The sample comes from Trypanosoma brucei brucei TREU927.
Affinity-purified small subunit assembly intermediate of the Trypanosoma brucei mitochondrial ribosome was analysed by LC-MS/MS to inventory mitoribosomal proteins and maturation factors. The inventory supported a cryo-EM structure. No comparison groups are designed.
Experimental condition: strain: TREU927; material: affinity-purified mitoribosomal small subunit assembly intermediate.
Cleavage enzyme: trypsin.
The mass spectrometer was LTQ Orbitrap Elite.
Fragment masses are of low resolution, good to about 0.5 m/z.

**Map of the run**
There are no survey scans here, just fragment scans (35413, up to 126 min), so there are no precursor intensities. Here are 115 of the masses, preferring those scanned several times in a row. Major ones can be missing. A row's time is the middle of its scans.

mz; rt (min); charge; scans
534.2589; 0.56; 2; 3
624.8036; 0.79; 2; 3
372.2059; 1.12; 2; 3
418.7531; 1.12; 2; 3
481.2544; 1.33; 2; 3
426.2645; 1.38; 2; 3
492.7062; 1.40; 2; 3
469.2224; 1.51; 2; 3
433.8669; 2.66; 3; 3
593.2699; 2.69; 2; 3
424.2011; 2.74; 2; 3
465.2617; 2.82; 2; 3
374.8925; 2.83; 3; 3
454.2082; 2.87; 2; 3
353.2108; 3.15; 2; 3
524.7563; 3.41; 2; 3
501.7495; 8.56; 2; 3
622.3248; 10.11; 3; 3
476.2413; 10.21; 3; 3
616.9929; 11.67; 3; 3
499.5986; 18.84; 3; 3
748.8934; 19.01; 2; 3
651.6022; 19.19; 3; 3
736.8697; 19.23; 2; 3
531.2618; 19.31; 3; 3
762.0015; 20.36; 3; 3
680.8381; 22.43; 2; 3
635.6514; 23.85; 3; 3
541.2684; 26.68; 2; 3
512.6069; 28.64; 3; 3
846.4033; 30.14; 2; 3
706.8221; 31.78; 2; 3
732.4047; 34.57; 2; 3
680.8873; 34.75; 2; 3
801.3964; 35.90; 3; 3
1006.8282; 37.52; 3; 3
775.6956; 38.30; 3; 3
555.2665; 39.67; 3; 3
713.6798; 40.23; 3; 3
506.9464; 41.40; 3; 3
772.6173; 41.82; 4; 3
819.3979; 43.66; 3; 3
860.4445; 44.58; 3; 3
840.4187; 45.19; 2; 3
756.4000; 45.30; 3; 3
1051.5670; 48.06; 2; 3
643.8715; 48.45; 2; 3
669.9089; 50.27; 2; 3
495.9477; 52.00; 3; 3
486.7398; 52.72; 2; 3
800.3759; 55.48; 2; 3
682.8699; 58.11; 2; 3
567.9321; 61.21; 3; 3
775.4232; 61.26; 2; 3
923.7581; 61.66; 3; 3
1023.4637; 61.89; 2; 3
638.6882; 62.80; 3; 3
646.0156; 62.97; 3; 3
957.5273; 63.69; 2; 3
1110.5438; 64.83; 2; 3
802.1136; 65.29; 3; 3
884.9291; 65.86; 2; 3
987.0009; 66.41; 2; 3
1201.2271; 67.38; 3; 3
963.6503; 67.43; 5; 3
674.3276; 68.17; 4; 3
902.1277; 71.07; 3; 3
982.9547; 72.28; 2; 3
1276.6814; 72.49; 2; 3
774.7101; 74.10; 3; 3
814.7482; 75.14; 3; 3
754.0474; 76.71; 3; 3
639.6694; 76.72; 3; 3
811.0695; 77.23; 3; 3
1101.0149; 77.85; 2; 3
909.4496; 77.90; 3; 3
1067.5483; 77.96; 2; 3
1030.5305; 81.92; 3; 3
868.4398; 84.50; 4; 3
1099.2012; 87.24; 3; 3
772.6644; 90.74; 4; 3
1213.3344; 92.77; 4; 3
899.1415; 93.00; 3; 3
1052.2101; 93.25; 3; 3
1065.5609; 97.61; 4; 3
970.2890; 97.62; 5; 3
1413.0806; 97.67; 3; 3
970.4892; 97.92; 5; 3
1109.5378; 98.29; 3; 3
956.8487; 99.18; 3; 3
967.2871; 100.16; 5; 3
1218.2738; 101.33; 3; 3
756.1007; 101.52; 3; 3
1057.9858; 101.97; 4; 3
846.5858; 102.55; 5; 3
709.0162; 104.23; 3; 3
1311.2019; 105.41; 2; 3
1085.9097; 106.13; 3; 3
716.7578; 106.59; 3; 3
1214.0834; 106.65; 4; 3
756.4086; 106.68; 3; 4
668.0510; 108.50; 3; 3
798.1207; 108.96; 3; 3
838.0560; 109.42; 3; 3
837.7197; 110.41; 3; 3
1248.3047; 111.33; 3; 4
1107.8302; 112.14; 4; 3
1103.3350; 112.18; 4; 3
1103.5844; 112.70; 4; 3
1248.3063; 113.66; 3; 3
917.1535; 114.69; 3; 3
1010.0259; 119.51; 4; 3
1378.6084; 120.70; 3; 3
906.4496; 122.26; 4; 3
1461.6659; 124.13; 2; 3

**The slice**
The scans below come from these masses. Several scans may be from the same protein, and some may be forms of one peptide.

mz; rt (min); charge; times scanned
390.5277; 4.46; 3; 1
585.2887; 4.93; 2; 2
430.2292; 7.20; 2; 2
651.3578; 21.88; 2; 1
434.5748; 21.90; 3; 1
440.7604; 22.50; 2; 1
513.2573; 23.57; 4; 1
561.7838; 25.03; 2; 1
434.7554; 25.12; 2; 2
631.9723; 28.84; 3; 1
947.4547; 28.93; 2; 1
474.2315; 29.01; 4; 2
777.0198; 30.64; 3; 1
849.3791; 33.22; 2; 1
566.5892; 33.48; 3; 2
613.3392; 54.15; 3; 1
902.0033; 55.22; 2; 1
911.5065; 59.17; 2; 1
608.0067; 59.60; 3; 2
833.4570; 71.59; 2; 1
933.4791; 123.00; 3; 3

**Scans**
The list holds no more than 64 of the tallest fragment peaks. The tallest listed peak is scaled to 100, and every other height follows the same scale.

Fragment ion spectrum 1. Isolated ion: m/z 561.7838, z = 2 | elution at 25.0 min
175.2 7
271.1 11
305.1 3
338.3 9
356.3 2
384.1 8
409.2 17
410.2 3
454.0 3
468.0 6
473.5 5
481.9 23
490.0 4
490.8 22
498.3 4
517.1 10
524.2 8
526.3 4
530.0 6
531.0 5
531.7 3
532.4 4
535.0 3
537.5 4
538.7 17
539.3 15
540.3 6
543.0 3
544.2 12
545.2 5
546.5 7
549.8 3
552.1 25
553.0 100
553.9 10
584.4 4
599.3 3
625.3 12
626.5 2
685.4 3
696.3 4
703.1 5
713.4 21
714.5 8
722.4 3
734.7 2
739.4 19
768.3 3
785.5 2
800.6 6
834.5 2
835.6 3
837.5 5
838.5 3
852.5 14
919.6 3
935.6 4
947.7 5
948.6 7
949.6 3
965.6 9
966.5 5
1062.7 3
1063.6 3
Likeliest peptide: AAQLNTWYR (probable)
Protein: Uncharacterized protein (Tb07.13M20.50, Q57YD4)
Ion assignments:
175.2	y1
271.1	b3
338.3	y2
481.9	y7-H2O++
490.8	y7++
498.3	b5
524.2	y3
526.3	y8++
553.0	prec-H2O++
599.3	b6
625.3	y4
722.4	y5-NH3
739.4	y5
785.5	b7
834.5	y6-H2O
852.5	y6
948.6	b8
949.6	b8 isotope

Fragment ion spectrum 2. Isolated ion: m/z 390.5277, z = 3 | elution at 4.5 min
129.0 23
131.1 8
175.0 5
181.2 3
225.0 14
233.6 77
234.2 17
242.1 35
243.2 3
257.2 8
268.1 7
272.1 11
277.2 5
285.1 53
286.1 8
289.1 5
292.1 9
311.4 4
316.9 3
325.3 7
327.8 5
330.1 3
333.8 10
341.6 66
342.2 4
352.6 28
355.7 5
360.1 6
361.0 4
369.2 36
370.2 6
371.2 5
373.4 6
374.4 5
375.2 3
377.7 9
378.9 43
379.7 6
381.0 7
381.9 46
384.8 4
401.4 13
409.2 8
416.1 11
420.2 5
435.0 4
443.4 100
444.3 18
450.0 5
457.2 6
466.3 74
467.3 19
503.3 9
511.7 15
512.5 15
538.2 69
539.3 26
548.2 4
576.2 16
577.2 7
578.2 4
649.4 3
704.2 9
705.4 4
Likeliest peptide: FHMC[+57.0215]KPPPR (confident)
Protein: Uncharacterized protein (Tb07.13M20.50, Q57YD4)
Ion assignments:
175.0	y1
233.6	y4++
257.2	a2
272.1	y2
285.1	b2
341.6	y8+++
352.6	b5++
369.2	y3
370.2	y3 isotope
377.7	y6++
401.4	b6++
416.1	b3
443.4	y7++
466.3	y4
467.3	y4 isotope
511.7	y8++
576.2	b4
577.2	b4 isotope
704.2	b5
705.4	b5 isotope

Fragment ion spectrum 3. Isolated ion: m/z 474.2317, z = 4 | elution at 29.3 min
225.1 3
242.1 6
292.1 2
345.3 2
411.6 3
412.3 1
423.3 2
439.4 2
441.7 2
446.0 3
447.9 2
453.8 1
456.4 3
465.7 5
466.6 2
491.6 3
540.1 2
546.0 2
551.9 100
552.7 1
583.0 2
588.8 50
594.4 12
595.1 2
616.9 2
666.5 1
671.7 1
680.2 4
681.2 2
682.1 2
Likeliest peptide: IQYQEYHMQHLFTR (confident)
Protein: Uncharacterized protein (Tb07.13M20.50, Q57YD4)
Ion assignments:
225.1	b2-NH3
242.1	b2
551.9	y12+++
594.4	y13+++
616.9	y9++

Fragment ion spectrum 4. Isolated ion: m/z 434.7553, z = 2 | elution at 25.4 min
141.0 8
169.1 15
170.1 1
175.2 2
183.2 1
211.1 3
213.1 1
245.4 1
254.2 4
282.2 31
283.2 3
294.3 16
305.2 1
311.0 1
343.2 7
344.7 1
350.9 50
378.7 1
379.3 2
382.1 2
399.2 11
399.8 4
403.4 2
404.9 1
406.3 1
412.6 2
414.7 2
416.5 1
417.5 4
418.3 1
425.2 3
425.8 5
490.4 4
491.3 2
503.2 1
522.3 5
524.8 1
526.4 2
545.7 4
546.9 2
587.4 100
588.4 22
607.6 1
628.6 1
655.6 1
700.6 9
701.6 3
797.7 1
Likeliest peptide: APLPFPAR (confident)
Protein: Uncharacterized protein (Tb07.13M20.50, Q57YD4)
Ion assignments:
141.0	a2
169.1	b2
175.2	y1
254.2	a3
282.2	b3
294.3	y5++
343.2	y3
350.9	y6++
399.2	y7++
425.8	prec-H2O++
490.4	y4
491.3	y4 isotope
587.4	y5
588.4	y5 isotope
700.6	y6
701.6	y6 isotope

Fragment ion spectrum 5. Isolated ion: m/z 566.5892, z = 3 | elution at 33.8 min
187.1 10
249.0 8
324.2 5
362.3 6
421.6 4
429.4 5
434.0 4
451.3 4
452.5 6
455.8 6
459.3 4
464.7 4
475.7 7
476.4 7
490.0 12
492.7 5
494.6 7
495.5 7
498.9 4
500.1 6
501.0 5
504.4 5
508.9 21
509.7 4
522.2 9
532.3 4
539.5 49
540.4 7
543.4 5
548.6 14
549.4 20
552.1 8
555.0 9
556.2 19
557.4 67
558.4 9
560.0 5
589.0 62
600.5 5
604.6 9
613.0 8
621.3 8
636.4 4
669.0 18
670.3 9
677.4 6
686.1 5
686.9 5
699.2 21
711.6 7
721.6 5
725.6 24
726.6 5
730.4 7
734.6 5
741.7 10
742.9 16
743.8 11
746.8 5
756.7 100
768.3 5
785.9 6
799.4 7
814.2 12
Likeliest peptide: ADDGYVGYDSVPFHR (confident)
Protein: Uncharacterized protein (Tb07.13M20.50, Q57YD4)
Ion assignments:
187.1	b2
429.4	y7++
459.3	y3
522.2	b5
539.5	y9++
556.2	y4
589.0	y10++
621.3	b6
670.3	y11++
699.2	y12++
756.7	y13++
814.2	y14++

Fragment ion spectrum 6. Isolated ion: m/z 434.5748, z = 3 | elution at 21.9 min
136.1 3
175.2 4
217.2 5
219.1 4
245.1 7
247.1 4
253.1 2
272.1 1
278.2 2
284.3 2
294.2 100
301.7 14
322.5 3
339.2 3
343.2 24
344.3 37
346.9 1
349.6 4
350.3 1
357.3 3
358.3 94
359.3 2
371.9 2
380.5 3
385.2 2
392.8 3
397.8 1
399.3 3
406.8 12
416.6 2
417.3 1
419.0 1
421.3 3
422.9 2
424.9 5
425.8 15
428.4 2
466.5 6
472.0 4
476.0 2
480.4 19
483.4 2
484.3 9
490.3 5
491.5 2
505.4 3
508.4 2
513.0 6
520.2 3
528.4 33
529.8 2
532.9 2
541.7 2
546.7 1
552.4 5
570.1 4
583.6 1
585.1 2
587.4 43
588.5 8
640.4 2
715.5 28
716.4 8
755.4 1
Compared with scan 4, the neutral mass is about 433.21 Da heavier. The peaks in common include that scan's y1, y3, y4, y5, y5++ and y7++. Shifted by that mass: scan 4's b3 to 715.5 (b6 here).
Likeliest peptide: YNRAPLPFPAR (confident)
Protein: Uncharacterized protein (Tb07.13M20.50, Q57YD4)
Ion assignments:
175.2	y1
294.2	y5++
301.7	b5++
343.2	y3
358.3	b6++
399.3	y7++
406.8	b7++
425.8	y8-H2O++
480.4	b8++
490.3	y4
505.4	b4
513.0	y9++
570.1	y10++
587.4	y5
588.5	y5 isotope
715.5	b6
716.4	b6 isotope

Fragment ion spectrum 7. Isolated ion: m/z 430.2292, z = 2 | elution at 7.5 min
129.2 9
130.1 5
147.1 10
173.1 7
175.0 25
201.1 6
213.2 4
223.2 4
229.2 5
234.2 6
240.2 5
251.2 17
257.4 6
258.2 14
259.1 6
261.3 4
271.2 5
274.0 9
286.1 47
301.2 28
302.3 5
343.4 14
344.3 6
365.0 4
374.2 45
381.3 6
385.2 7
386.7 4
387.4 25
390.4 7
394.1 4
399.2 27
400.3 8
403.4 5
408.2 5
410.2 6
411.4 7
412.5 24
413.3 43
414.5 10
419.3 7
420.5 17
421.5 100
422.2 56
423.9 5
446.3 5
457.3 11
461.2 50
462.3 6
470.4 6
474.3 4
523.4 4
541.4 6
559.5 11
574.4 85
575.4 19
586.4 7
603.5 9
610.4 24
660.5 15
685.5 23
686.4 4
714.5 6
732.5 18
Likeliest peptide: no peptide assigned

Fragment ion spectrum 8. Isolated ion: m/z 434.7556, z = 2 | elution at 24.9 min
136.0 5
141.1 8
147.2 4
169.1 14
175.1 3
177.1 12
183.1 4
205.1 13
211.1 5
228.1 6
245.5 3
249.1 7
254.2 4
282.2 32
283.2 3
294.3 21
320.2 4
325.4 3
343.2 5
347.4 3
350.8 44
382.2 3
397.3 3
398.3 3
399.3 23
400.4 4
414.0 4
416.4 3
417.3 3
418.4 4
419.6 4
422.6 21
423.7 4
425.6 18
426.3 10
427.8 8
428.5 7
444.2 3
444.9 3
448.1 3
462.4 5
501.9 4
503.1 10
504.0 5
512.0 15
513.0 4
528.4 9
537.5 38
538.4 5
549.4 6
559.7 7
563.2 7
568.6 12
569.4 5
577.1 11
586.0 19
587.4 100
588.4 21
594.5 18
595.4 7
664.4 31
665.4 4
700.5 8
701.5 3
The same precursor as scan 4. Recurring here: scan 4's b3, y1, y3, y5, y5++, y6, y6++ and y7++.
Likeliest peptide: APLPFPAR (confident)
Protein: Uncharacterized protein (Tb07.13M20.50, Q57YD4)
Ion assignments:
141.1	a2
169.1	b2
175.1	y1
228.1	y2-H2O
254.2	a3
282.2	b3
294.3	y5++
343.2	y3
350.8	y6++
399.3	y7++
425.6	prec-H2O++
587.4	y5
588.4	y5 isotope
700.5	y6
701.5	y6 isotope

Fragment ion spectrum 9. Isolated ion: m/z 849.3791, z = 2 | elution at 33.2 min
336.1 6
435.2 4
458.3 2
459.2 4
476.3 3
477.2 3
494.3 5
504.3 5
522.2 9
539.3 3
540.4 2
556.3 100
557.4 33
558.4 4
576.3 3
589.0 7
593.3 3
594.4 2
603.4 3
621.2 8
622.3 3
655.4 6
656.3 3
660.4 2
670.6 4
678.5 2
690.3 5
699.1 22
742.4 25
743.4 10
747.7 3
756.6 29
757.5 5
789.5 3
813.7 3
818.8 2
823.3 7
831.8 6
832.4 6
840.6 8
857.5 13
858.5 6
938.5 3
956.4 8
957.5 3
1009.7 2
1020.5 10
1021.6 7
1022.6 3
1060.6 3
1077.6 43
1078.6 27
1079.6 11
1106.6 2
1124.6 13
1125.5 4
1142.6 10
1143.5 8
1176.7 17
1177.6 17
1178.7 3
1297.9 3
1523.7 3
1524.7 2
The same neutral mass as scan 5, at another charge. Shared peaks include that scan's b5, b6, y3, y4, y10++, y12++ and y13++.
Likeliest peptide: ADDGYVGYDSVPFHR (confident)
Protein: Uncharacterized protein (Tb07.13M20.50, Q57YD4)
Ion assignments:
459.2	y3
494.3	a5
504.3	b5-H2O
522.2	b5
556.3	y4
557.4	y4 isotope
589.0	y10++
593.3	a6
603.4	b6-H2O
621.2	b6
622.3	b6 isotope
655.4	y5
656.3	y5 isotope
660.4	b7-H2O
699.1	y12++
742.4	y6
743.4	y6 isotope
756.6	y13++
823.3	b8-H2O
840.6	prec-H2O++
857.5	y7
858.5	y7 isotope
938.5	b9-H2O
956.4	b9
957.5	b9 isotope
1020.5	y8
1021.6	y8 isotope
1077.6	y9
1078.6	y9 isotope
1124.6	b11-H2O
1125.5	b11-H2O isotope
1142.6	b11
1143.5	b11 isotope
1176.7	y10
1523.7	b14
1524.7	b14 isotope

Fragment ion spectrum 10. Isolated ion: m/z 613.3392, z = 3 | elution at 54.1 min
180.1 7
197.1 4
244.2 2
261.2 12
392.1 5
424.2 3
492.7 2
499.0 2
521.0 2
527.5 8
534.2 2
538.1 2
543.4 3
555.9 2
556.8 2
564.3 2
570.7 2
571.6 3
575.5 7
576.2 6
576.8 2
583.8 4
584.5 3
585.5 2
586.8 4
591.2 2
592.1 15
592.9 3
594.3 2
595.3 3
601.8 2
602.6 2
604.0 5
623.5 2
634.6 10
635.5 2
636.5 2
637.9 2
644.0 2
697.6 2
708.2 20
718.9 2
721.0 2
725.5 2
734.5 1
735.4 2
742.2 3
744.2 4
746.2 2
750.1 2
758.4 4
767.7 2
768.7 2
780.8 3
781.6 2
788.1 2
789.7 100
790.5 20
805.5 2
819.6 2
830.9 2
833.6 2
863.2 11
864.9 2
Likeliest peptide: LM[+15.9949]YFTLGVDQLPLRR (confident)
Protein: Uncharacterized protein (Tb07.13M20.50, Q57YD4)
Ion assignments:
261.2	b2
424.2	b3
527.5	y9++
634.6	y11++
708.2	y12++
789.7	y13++
863.2	y14++

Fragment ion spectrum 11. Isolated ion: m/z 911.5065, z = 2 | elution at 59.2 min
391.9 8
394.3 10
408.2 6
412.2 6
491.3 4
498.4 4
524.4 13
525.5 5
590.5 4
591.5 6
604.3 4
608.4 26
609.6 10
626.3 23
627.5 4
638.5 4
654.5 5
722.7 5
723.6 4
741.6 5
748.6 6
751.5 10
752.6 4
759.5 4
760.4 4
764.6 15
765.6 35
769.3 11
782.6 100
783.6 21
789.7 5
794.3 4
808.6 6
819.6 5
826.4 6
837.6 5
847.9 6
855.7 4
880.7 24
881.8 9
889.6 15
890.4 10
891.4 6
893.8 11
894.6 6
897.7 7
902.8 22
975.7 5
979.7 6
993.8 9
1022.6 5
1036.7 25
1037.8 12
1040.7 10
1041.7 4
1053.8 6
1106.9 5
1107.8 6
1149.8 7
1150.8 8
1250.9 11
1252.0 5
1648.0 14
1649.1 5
Likeliest peptide: LMYFTLGVDQLPLRR (confident)
Protein: Uncharacterized protein (Tb07.13M20.50, Q57YD4)
Ion assignments:
408.2	b3
524.4	y4-NH3
525.5	y4-NH3 isotope
638.5	b5-H2O
654.5	y5
741.6	a6
751.5	b6-H2O
752.6	b6-H2O isotope
764.6	y6-H2O
765.6	y6-NH3
769.3	b6
782.6	y6
783.6	y6 isotope
789.7	y13++
808.6	b7-H2O
826.4	b7
880.7	y7-NH3
881.8	y7-NH3 isotope
897.7	y7
902.8	prec-H2O++
979.7	y8-NH3
1022.6	b9-H2O
1036.7	y9-NH3
1037.8	y9-NH3 isotope
1040.7	b9
1041.7	b9 isotope
1053.8	y9
1149.8	y10-NH3
1150.8	b10-H2O
1250.9	y11-NH3
1252.0	y11-NH3 isotope
1648.0	b14
1649.1	b14 isotope

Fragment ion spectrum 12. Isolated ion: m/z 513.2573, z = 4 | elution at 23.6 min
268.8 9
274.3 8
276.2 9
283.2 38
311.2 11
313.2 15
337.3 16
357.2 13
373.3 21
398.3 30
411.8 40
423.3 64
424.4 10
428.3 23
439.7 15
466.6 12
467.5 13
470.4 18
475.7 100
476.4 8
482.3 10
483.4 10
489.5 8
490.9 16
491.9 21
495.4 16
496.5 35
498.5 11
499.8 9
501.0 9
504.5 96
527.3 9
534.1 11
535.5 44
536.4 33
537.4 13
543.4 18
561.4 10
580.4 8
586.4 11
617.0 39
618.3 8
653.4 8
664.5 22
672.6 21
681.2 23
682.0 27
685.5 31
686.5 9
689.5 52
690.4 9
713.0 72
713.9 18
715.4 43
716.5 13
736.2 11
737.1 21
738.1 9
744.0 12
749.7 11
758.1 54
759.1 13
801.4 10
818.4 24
Likeliest peptide: RIQYQEYHMQHLFTR (confident)
Protein: Uncharacterized protein (Tb07.13M20.50, Q57YD4)
Ion assignments:
276.2	y2
398.3	b3
411.8	y9+++
423.3	y3
424.4	y3 isotope
535.5	y8++
536.4	y4
537.4	y4 isotope
561.4	b4
617.0	y9++
689.5	b10++
758.1	b11++
801.4	y6
818.4	b6

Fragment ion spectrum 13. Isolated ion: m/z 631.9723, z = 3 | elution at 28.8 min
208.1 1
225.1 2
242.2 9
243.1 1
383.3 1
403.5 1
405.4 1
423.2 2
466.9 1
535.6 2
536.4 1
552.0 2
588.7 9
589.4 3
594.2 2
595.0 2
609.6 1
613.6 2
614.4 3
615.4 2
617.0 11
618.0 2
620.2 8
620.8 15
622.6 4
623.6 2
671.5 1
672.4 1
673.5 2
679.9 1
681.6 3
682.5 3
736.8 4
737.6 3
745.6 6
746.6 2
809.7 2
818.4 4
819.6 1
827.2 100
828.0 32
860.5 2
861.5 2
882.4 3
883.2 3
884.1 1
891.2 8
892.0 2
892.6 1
Likeliest peptide: IQYQEYHMQHLFTR (confident)
Protein: Uncharacterized protein (Tb07.13M20.50, Q57YD4)
Ion assignments:
242.2	b2
588.7	y13-H2O+++ or y13-NH3+++
617.0	y9++
681.6	y10++
745.6	y11++
827.2	y12++
891.2	y13++

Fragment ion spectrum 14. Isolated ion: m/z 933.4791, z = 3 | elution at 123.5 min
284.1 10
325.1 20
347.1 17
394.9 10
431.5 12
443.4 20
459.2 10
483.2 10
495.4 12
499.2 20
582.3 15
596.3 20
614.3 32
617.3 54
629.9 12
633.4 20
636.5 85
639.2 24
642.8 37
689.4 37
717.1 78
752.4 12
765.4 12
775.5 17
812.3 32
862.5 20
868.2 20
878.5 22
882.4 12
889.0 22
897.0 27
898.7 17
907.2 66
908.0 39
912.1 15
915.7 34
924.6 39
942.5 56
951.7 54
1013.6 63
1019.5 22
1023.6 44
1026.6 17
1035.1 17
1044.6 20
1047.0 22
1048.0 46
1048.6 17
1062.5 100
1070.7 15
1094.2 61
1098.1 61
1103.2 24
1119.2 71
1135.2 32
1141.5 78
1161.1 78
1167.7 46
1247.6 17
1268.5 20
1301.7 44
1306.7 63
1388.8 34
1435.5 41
Likeliest peptide: unassigned

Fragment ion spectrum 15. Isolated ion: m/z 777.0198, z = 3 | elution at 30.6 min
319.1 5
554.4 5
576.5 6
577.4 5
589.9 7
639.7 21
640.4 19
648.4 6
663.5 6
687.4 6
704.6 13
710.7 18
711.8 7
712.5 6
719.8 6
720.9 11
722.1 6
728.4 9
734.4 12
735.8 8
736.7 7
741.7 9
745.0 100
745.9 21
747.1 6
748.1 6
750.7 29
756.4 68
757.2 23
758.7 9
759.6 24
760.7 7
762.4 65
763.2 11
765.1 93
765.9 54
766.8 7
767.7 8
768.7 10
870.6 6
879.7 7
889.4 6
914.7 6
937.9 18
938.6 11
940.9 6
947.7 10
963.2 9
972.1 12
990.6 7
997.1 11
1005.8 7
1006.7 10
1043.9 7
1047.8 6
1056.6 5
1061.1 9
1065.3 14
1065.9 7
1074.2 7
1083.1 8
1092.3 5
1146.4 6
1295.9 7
Likeliest peptide: unidentified

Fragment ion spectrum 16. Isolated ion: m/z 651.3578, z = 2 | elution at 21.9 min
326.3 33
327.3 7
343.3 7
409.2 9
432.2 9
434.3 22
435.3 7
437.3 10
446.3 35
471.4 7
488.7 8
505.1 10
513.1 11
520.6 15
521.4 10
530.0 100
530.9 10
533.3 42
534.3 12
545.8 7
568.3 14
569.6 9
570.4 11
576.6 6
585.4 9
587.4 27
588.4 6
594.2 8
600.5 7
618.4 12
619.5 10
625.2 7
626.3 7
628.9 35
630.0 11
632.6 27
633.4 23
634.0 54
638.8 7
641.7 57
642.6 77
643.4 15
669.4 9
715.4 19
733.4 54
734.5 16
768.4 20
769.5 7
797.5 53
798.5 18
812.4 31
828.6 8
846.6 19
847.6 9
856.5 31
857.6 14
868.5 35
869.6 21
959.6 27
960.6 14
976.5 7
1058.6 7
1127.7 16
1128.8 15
Same neutral mass as scan 6, in a different charge state and at about the same time. The peaks in common include scan 6's b6, y3, y5 and y9++.
Likeliest peptide: YNRAPLPFPAR (confident)
Protein: Uncharacterized protein (Tb07.13M20.50, Q57YD4)
Ion assignments:
326.3	y3-NH3
343.3	y3
434.3	b3
435.3	b3 isotope
513.1	y9++
585.4	b5-NH3
587.4	y5
588.4	y5 isotope
642.6	prec-H2O++
715.4	b6
797.5	y7
798.5	y7 isotope
812.4	b7
868.5	y8
869.6	y8 isotope
959.6	b8
960.6	b8 isotope
1127.7	b10

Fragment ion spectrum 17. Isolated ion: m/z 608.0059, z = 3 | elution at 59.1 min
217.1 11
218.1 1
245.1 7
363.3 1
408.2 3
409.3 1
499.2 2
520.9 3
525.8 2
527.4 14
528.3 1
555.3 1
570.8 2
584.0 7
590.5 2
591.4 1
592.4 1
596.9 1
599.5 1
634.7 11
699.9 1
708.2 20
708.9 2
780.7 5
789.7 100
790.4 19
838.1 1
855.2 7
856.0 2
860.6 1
Compared with scan 10, the neutral mass is about 16.00 Da lighter. Recurring here: scan 10's y9++, y11++, y12++ and y13++. Moved by the same mass, divided by the ion's charge: that scan's b2 to 245.1, b3 to 408.2, y14++ to 855.2.
Likeliest peptide: LMYFTLGVDQLPLRR (confident)
Protein: Uncharacterized protein (Tb07.13M20.50, Q57YD4)
Ion assignments:
217.1	a2
245.1	b2
408.2	b3
499.2	y8++
527.4	y9++
584.0	y10++
634.7	y11++
708.2	y12++
789.7	y13++
855.2	y14++

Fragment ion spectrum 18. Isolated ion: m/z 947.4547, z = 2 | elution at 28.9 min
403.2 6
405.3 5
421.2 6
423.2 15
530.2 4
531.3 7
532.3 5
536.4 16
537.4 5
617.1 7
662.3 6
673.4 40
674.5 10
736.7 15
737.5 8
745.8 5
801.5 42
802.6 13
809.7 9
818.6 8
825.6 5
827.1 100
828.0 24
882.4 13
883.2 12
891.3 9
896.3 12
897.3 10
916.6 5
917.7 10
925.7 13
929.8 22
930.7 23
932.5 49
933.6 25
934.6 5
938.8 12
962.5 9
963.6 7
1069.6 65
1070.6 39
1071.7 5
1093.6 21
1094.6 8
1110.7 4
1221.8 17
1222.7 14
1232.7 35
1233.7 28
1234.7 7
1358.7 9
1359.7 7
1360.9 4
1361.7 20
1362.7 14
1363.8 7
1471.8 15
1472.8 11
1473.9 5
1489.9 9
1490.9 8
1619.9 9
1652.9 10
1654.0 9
The same neutral mass as scan 13, at another charge and at about the same time. The peaks in common include scan 13's y9++, y12++ and y13++.
Likeliest peptide: IQYQEYHMQHLFTR (confident)
Protein: Uncharacterized protein (Tb07.13M20.50, Q57YD4)
Ion assignments:
423.2	y3
536.4	y4
537.4	y4 isotope
617.1	y9++
662.3	b5
673.4	y5
674.5	y5 isotope
736.7	b11++ or y11-H2O++
801.5	y6
802.6	y6 isotope
825.6	b6
827.1	y12++
891.3	y13++
932.5	y7
933.6	y7 isotope
938.8	prec-H2O++
962.5	b7
1069.6	y8
1070.6	y8 isotope
1093.6	b8
1094.6	b8 isotope
1232.7	y9
1233.7	y9 isotope
1358.7	b10
1359.7	b10 isotope
1361.7	y10
1362.7	y10 isotope
1471.8	b11
1489.9	y11
1490.9	y11 isotope
1652.9	y12
1654.0	y12 isotope

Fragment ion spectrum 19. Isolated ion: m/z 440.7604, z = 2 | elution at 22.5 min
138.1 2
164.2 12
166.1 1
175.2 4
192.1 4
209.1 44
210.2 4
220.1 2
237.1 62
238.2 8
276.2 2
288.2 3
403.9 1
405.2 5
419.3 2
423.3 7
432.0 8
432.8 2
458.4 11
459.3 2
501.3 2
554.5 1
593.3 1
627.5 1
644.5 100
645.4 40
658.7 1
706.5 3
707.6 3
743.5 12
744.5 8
Likeliest peptide: HVWGLLR (confident)
Protein: Uncharacterized protein (Tb07.13M20.50, Q57YD4)
Ion assignments:
175.2	y1
209.1	a2
237.1	b2
288.2	y2
405.2	b3-H2O
423.3	b3
432.0	prec-H2O++
458.4	y4
459.3	y4 isotope
593.3	b5
644.5	y5
645.4	y5 isotope
706.5	b6
743.5	y6
744.5	y6 isotope

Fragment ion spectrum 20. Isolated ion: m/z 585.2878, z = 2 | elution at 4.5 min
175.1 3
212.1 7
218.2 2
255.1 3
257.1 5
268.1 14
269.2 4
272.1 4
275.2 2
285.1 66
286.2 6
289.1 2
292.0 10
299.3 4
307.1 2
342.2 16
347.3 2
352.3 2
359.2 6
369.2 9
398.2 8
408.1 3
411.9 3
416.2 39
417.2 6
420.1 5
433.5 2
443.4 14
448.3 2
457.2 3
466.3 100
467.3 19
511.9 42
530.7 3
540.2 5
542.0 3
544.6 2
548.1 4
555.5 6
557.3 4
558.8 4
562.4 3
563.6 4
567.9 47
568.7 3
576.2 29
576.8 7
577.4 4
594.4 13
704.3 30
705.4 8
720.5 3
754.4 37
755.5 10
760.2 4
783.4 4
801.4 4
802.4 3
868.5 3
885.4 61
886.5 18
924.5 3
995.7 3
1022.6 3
The same neutral mass as scan 2, at another charge and at about the same time. Shared peaks include scan 2's b4, b5, y1, y2, y3, y4, y7++ and y8++.
Likeliest peptide: FHMC[+57.0215]KPPPR (confident)
Protein: Uncharacterized protein (Tb07.13M20.50, Q57YD4)
Ion assignments:
175.1	y1
255.1	y2-NH3
257.1	a2
268.1	b2-NH3
272.1	y2
285.1	b2
352.3	y3-NH3
369.2	y3
398.2	b3-H2O
416.2	b3
417.2	b3 isotope
443.4	y7++
448.3	y4-H2O
466.3	y4
467.3	y4 isotope
511.9	y8++
576.2	b4
594.4	y5
704.3	b5
705.4	b5 isotope
754.4	y6
755.5	y6 isotope
783.4	b6-H2O
801.4	b6
885.4	y7
886.5	y7 isotope
1022.6	y8

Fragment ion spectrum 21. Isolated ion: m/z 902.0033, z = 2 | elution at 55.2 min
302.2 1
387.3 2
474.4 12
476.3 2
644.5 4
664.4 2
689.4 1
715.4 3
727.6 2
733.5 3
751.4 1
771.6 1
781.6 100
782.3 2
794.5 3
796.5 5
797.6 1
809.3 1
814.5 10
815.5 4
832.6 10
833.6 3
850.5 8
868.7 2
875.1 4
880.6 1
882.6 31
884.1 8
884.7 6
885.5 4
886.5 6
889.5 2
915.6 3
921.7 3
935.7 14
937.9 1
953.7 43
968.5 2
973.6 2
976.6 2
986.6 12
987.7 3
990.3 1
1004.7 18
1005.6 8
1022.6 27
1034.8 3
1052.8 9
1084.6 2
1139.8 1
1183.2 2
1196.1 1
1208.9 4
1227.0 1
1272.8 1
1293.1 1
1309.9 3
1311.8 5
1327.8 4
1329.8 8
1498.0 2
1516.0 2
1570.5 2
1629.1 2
Likeliest peptide: NTFLTSSVATPPISVIR (confident)
Protein: Uncharacterized protein (Tb07.13M20.50, Q57YD4)
Ion assignments:
474.4	y4
476.3	b4
733.5	b7-H2O
751.4	b7
781.6	y7
794.5	y15++
832.6	b8-H2O
850.5	b8
882.6	y8
921.7	b9
935.7	y9-H2O
953.7	y9
1004.7	b10-H2O
1022.6	b10
1034.8	y10-H2O
1052.8	y10
1309.9	y13-H2O
1311.8	b13-H2O
1327.8	y13
1329.8	b13

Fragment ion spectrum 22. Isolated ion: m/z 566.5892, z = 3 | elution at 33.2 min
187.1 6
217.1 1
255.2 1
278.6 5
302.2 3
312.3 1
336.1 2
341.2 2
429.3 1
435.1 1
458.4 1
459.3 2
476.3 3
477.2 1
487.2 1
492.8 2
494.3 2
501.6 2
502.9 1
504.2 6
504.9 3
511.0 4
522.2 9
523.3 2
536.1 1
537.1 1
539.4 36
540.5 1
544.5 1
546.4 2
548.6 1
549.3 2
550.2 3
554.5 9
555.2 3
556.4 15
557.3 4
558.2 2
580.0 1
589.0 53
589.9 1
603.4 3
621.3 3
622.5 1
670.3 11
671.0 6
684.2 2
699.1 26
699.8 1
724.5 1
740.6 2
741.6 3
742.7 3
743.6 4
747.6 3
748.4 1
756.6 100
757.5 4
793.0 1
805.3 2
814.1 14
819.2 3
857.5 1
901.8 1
Same precursor as scan 5. Recurring here: scan 5's y3, y4, y9++, y10++, y11++, y12++, y13++ and y14++.
Likeliest peptide: ADDGYVGYDSVPFHR (confident)
Protein: Uncharacterized protein (Tb07.13M20.50, Q57YD4)
Ion assignments:
187.1	b2
302.2	b3
459.3	y3
504.2	b5-H2O
511.0	y8++
522.2	b5
523.3	b5 isotope
539.4	y9++
556.4	y4
557.3	y4 isotope
589.0	y10++
603.4	b6-H2O
621.3	b6
622.5	b6 isotope
670.3	y11++
699.1	y12++
756.6	y13++
814.1	y14++

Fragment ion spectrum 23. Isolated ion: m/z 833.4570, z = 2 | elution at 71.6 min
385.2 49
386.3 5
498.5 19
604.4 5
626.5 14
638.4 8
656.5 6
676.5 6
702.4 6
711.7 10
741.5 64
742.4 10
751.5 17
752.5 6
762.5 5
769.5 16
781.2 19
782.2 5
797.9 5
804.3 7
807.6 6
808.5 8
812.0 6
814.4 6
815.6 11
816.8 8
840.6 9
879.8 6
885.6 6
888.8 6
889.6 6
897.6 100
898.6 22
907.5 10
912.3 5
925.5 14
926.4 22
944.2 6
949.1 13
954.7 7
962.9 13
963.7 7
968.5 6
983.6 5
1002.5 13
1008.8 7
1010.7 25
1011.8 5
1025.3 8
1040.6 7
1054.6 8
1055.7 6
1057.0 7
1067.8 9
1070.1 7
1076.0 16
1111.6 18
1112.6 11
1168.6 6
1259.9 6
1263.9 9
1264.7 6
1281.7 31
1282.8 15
Relative to scan 11, the neutral mass is about 156.10 Da lighter. Shared peaks include that scan's b6 and b9. Shifted by that mass, divided by the ion's charge: scan 11's y5 to 498.5 (y4 here), y6 to 626.5 (y5 here), y7 to 741.5 (y6 here), y9 to 897.6 (y8 here), y13++ to 711.7 (y12++ here).
Likeliest peptide: LMYFTLGVDQLPLR (confident)
Protein: Uncharacterized protein (Tb07.13M20.50, Q57YD4)
Ion assignments:
385.2	y3
386.3	y3 isotope
498.5	y4
626.5	y5
638.4	b5-H2O
656.5	b5
711.7	y12++
741.5	y6
742.4	y6 isotope
751.5	b6-H2O
752.5	b6-H2O isotope
769.5	b6
808.5	b7-H2O
840.6	y7
897.6	y8
898.6	y8 isotope
907.5	b8-H2O
925.5	b8
1010.7	y9
1011.8	y9 isotope
1040.6	b9
1111.6	y10
1112.6	y10 isotope
1168.6	b10
1281.7	b11
1282.8	b11 isotope

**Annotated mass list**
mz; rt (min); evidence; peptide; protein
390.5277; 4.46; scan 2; FHMC[+57.0215]KPPPR; Tb07.13M20.50
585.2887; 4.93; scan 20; FHMC[+57.0215]KPPPR; Tb07.13M20.50
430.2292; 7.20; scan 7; unknown; -
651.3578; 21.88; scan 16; YNRAPLPFPAR; Tb07.13M20.50
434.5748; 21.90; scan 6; YNRAPLPFPAR; Tb07.13M20.50
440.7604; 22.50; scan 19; HVWGLLR; Tb07.13M20.50
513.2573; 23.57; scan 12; RIQYQEYHMQHLFTR; Tb07.13M20.50
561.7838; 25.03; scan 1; AAQLNTWYR; Tb07.13M20.50
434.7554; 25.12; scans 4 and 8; APLPFPAR; Tb07.13M20.50
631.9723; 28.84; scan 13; IQYQEYHMQHLFTR; Tb07.13M20.50
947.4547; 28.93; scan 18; IQYQEYHMQHLFTR; Tb07.13M20.50
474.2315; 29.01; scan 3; IQYQEYHMQHLFTR; Tb07.13M20.50
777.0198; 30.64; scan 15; unknown; -
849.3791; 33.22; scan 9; ADDGYVGYDSVPFHR; Tb07.13M20.50
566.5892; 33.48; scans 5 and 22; ADDGYVGYDSVPFHR; Tb07.13M20.50
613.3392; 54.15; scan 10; LM[+15.9949]YFTLGVDQLPLRR; Tb07.13M20.50
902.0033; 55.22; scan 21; NTFLTSSVATPPISVIR; Tb07.13M20.50
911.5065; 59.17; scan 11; LMYFTLGVDQLPLRR; Tb07.13M20.50
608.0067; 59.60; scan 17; LMYFTLGVDQLPLRR; Tb07.13M20.50
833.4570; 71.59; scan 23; LMYFTLGVDQLPLR; Tb07.13M20.50
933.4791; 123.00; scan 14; unknown; -

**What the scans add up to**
- Scans 1, 2, 3, 4, 5, 6, 8, 9, 10, 11, 12, 13, 16, 17, 18, 19, 20, 21, 22 and 23: 11 peptides of Uncharacterized protein (Tb07.13M20.50, Q57YD4). These scans cover residues 10-26, 43-57, 68-76, 88-118 and 131-156 of its 163 residues.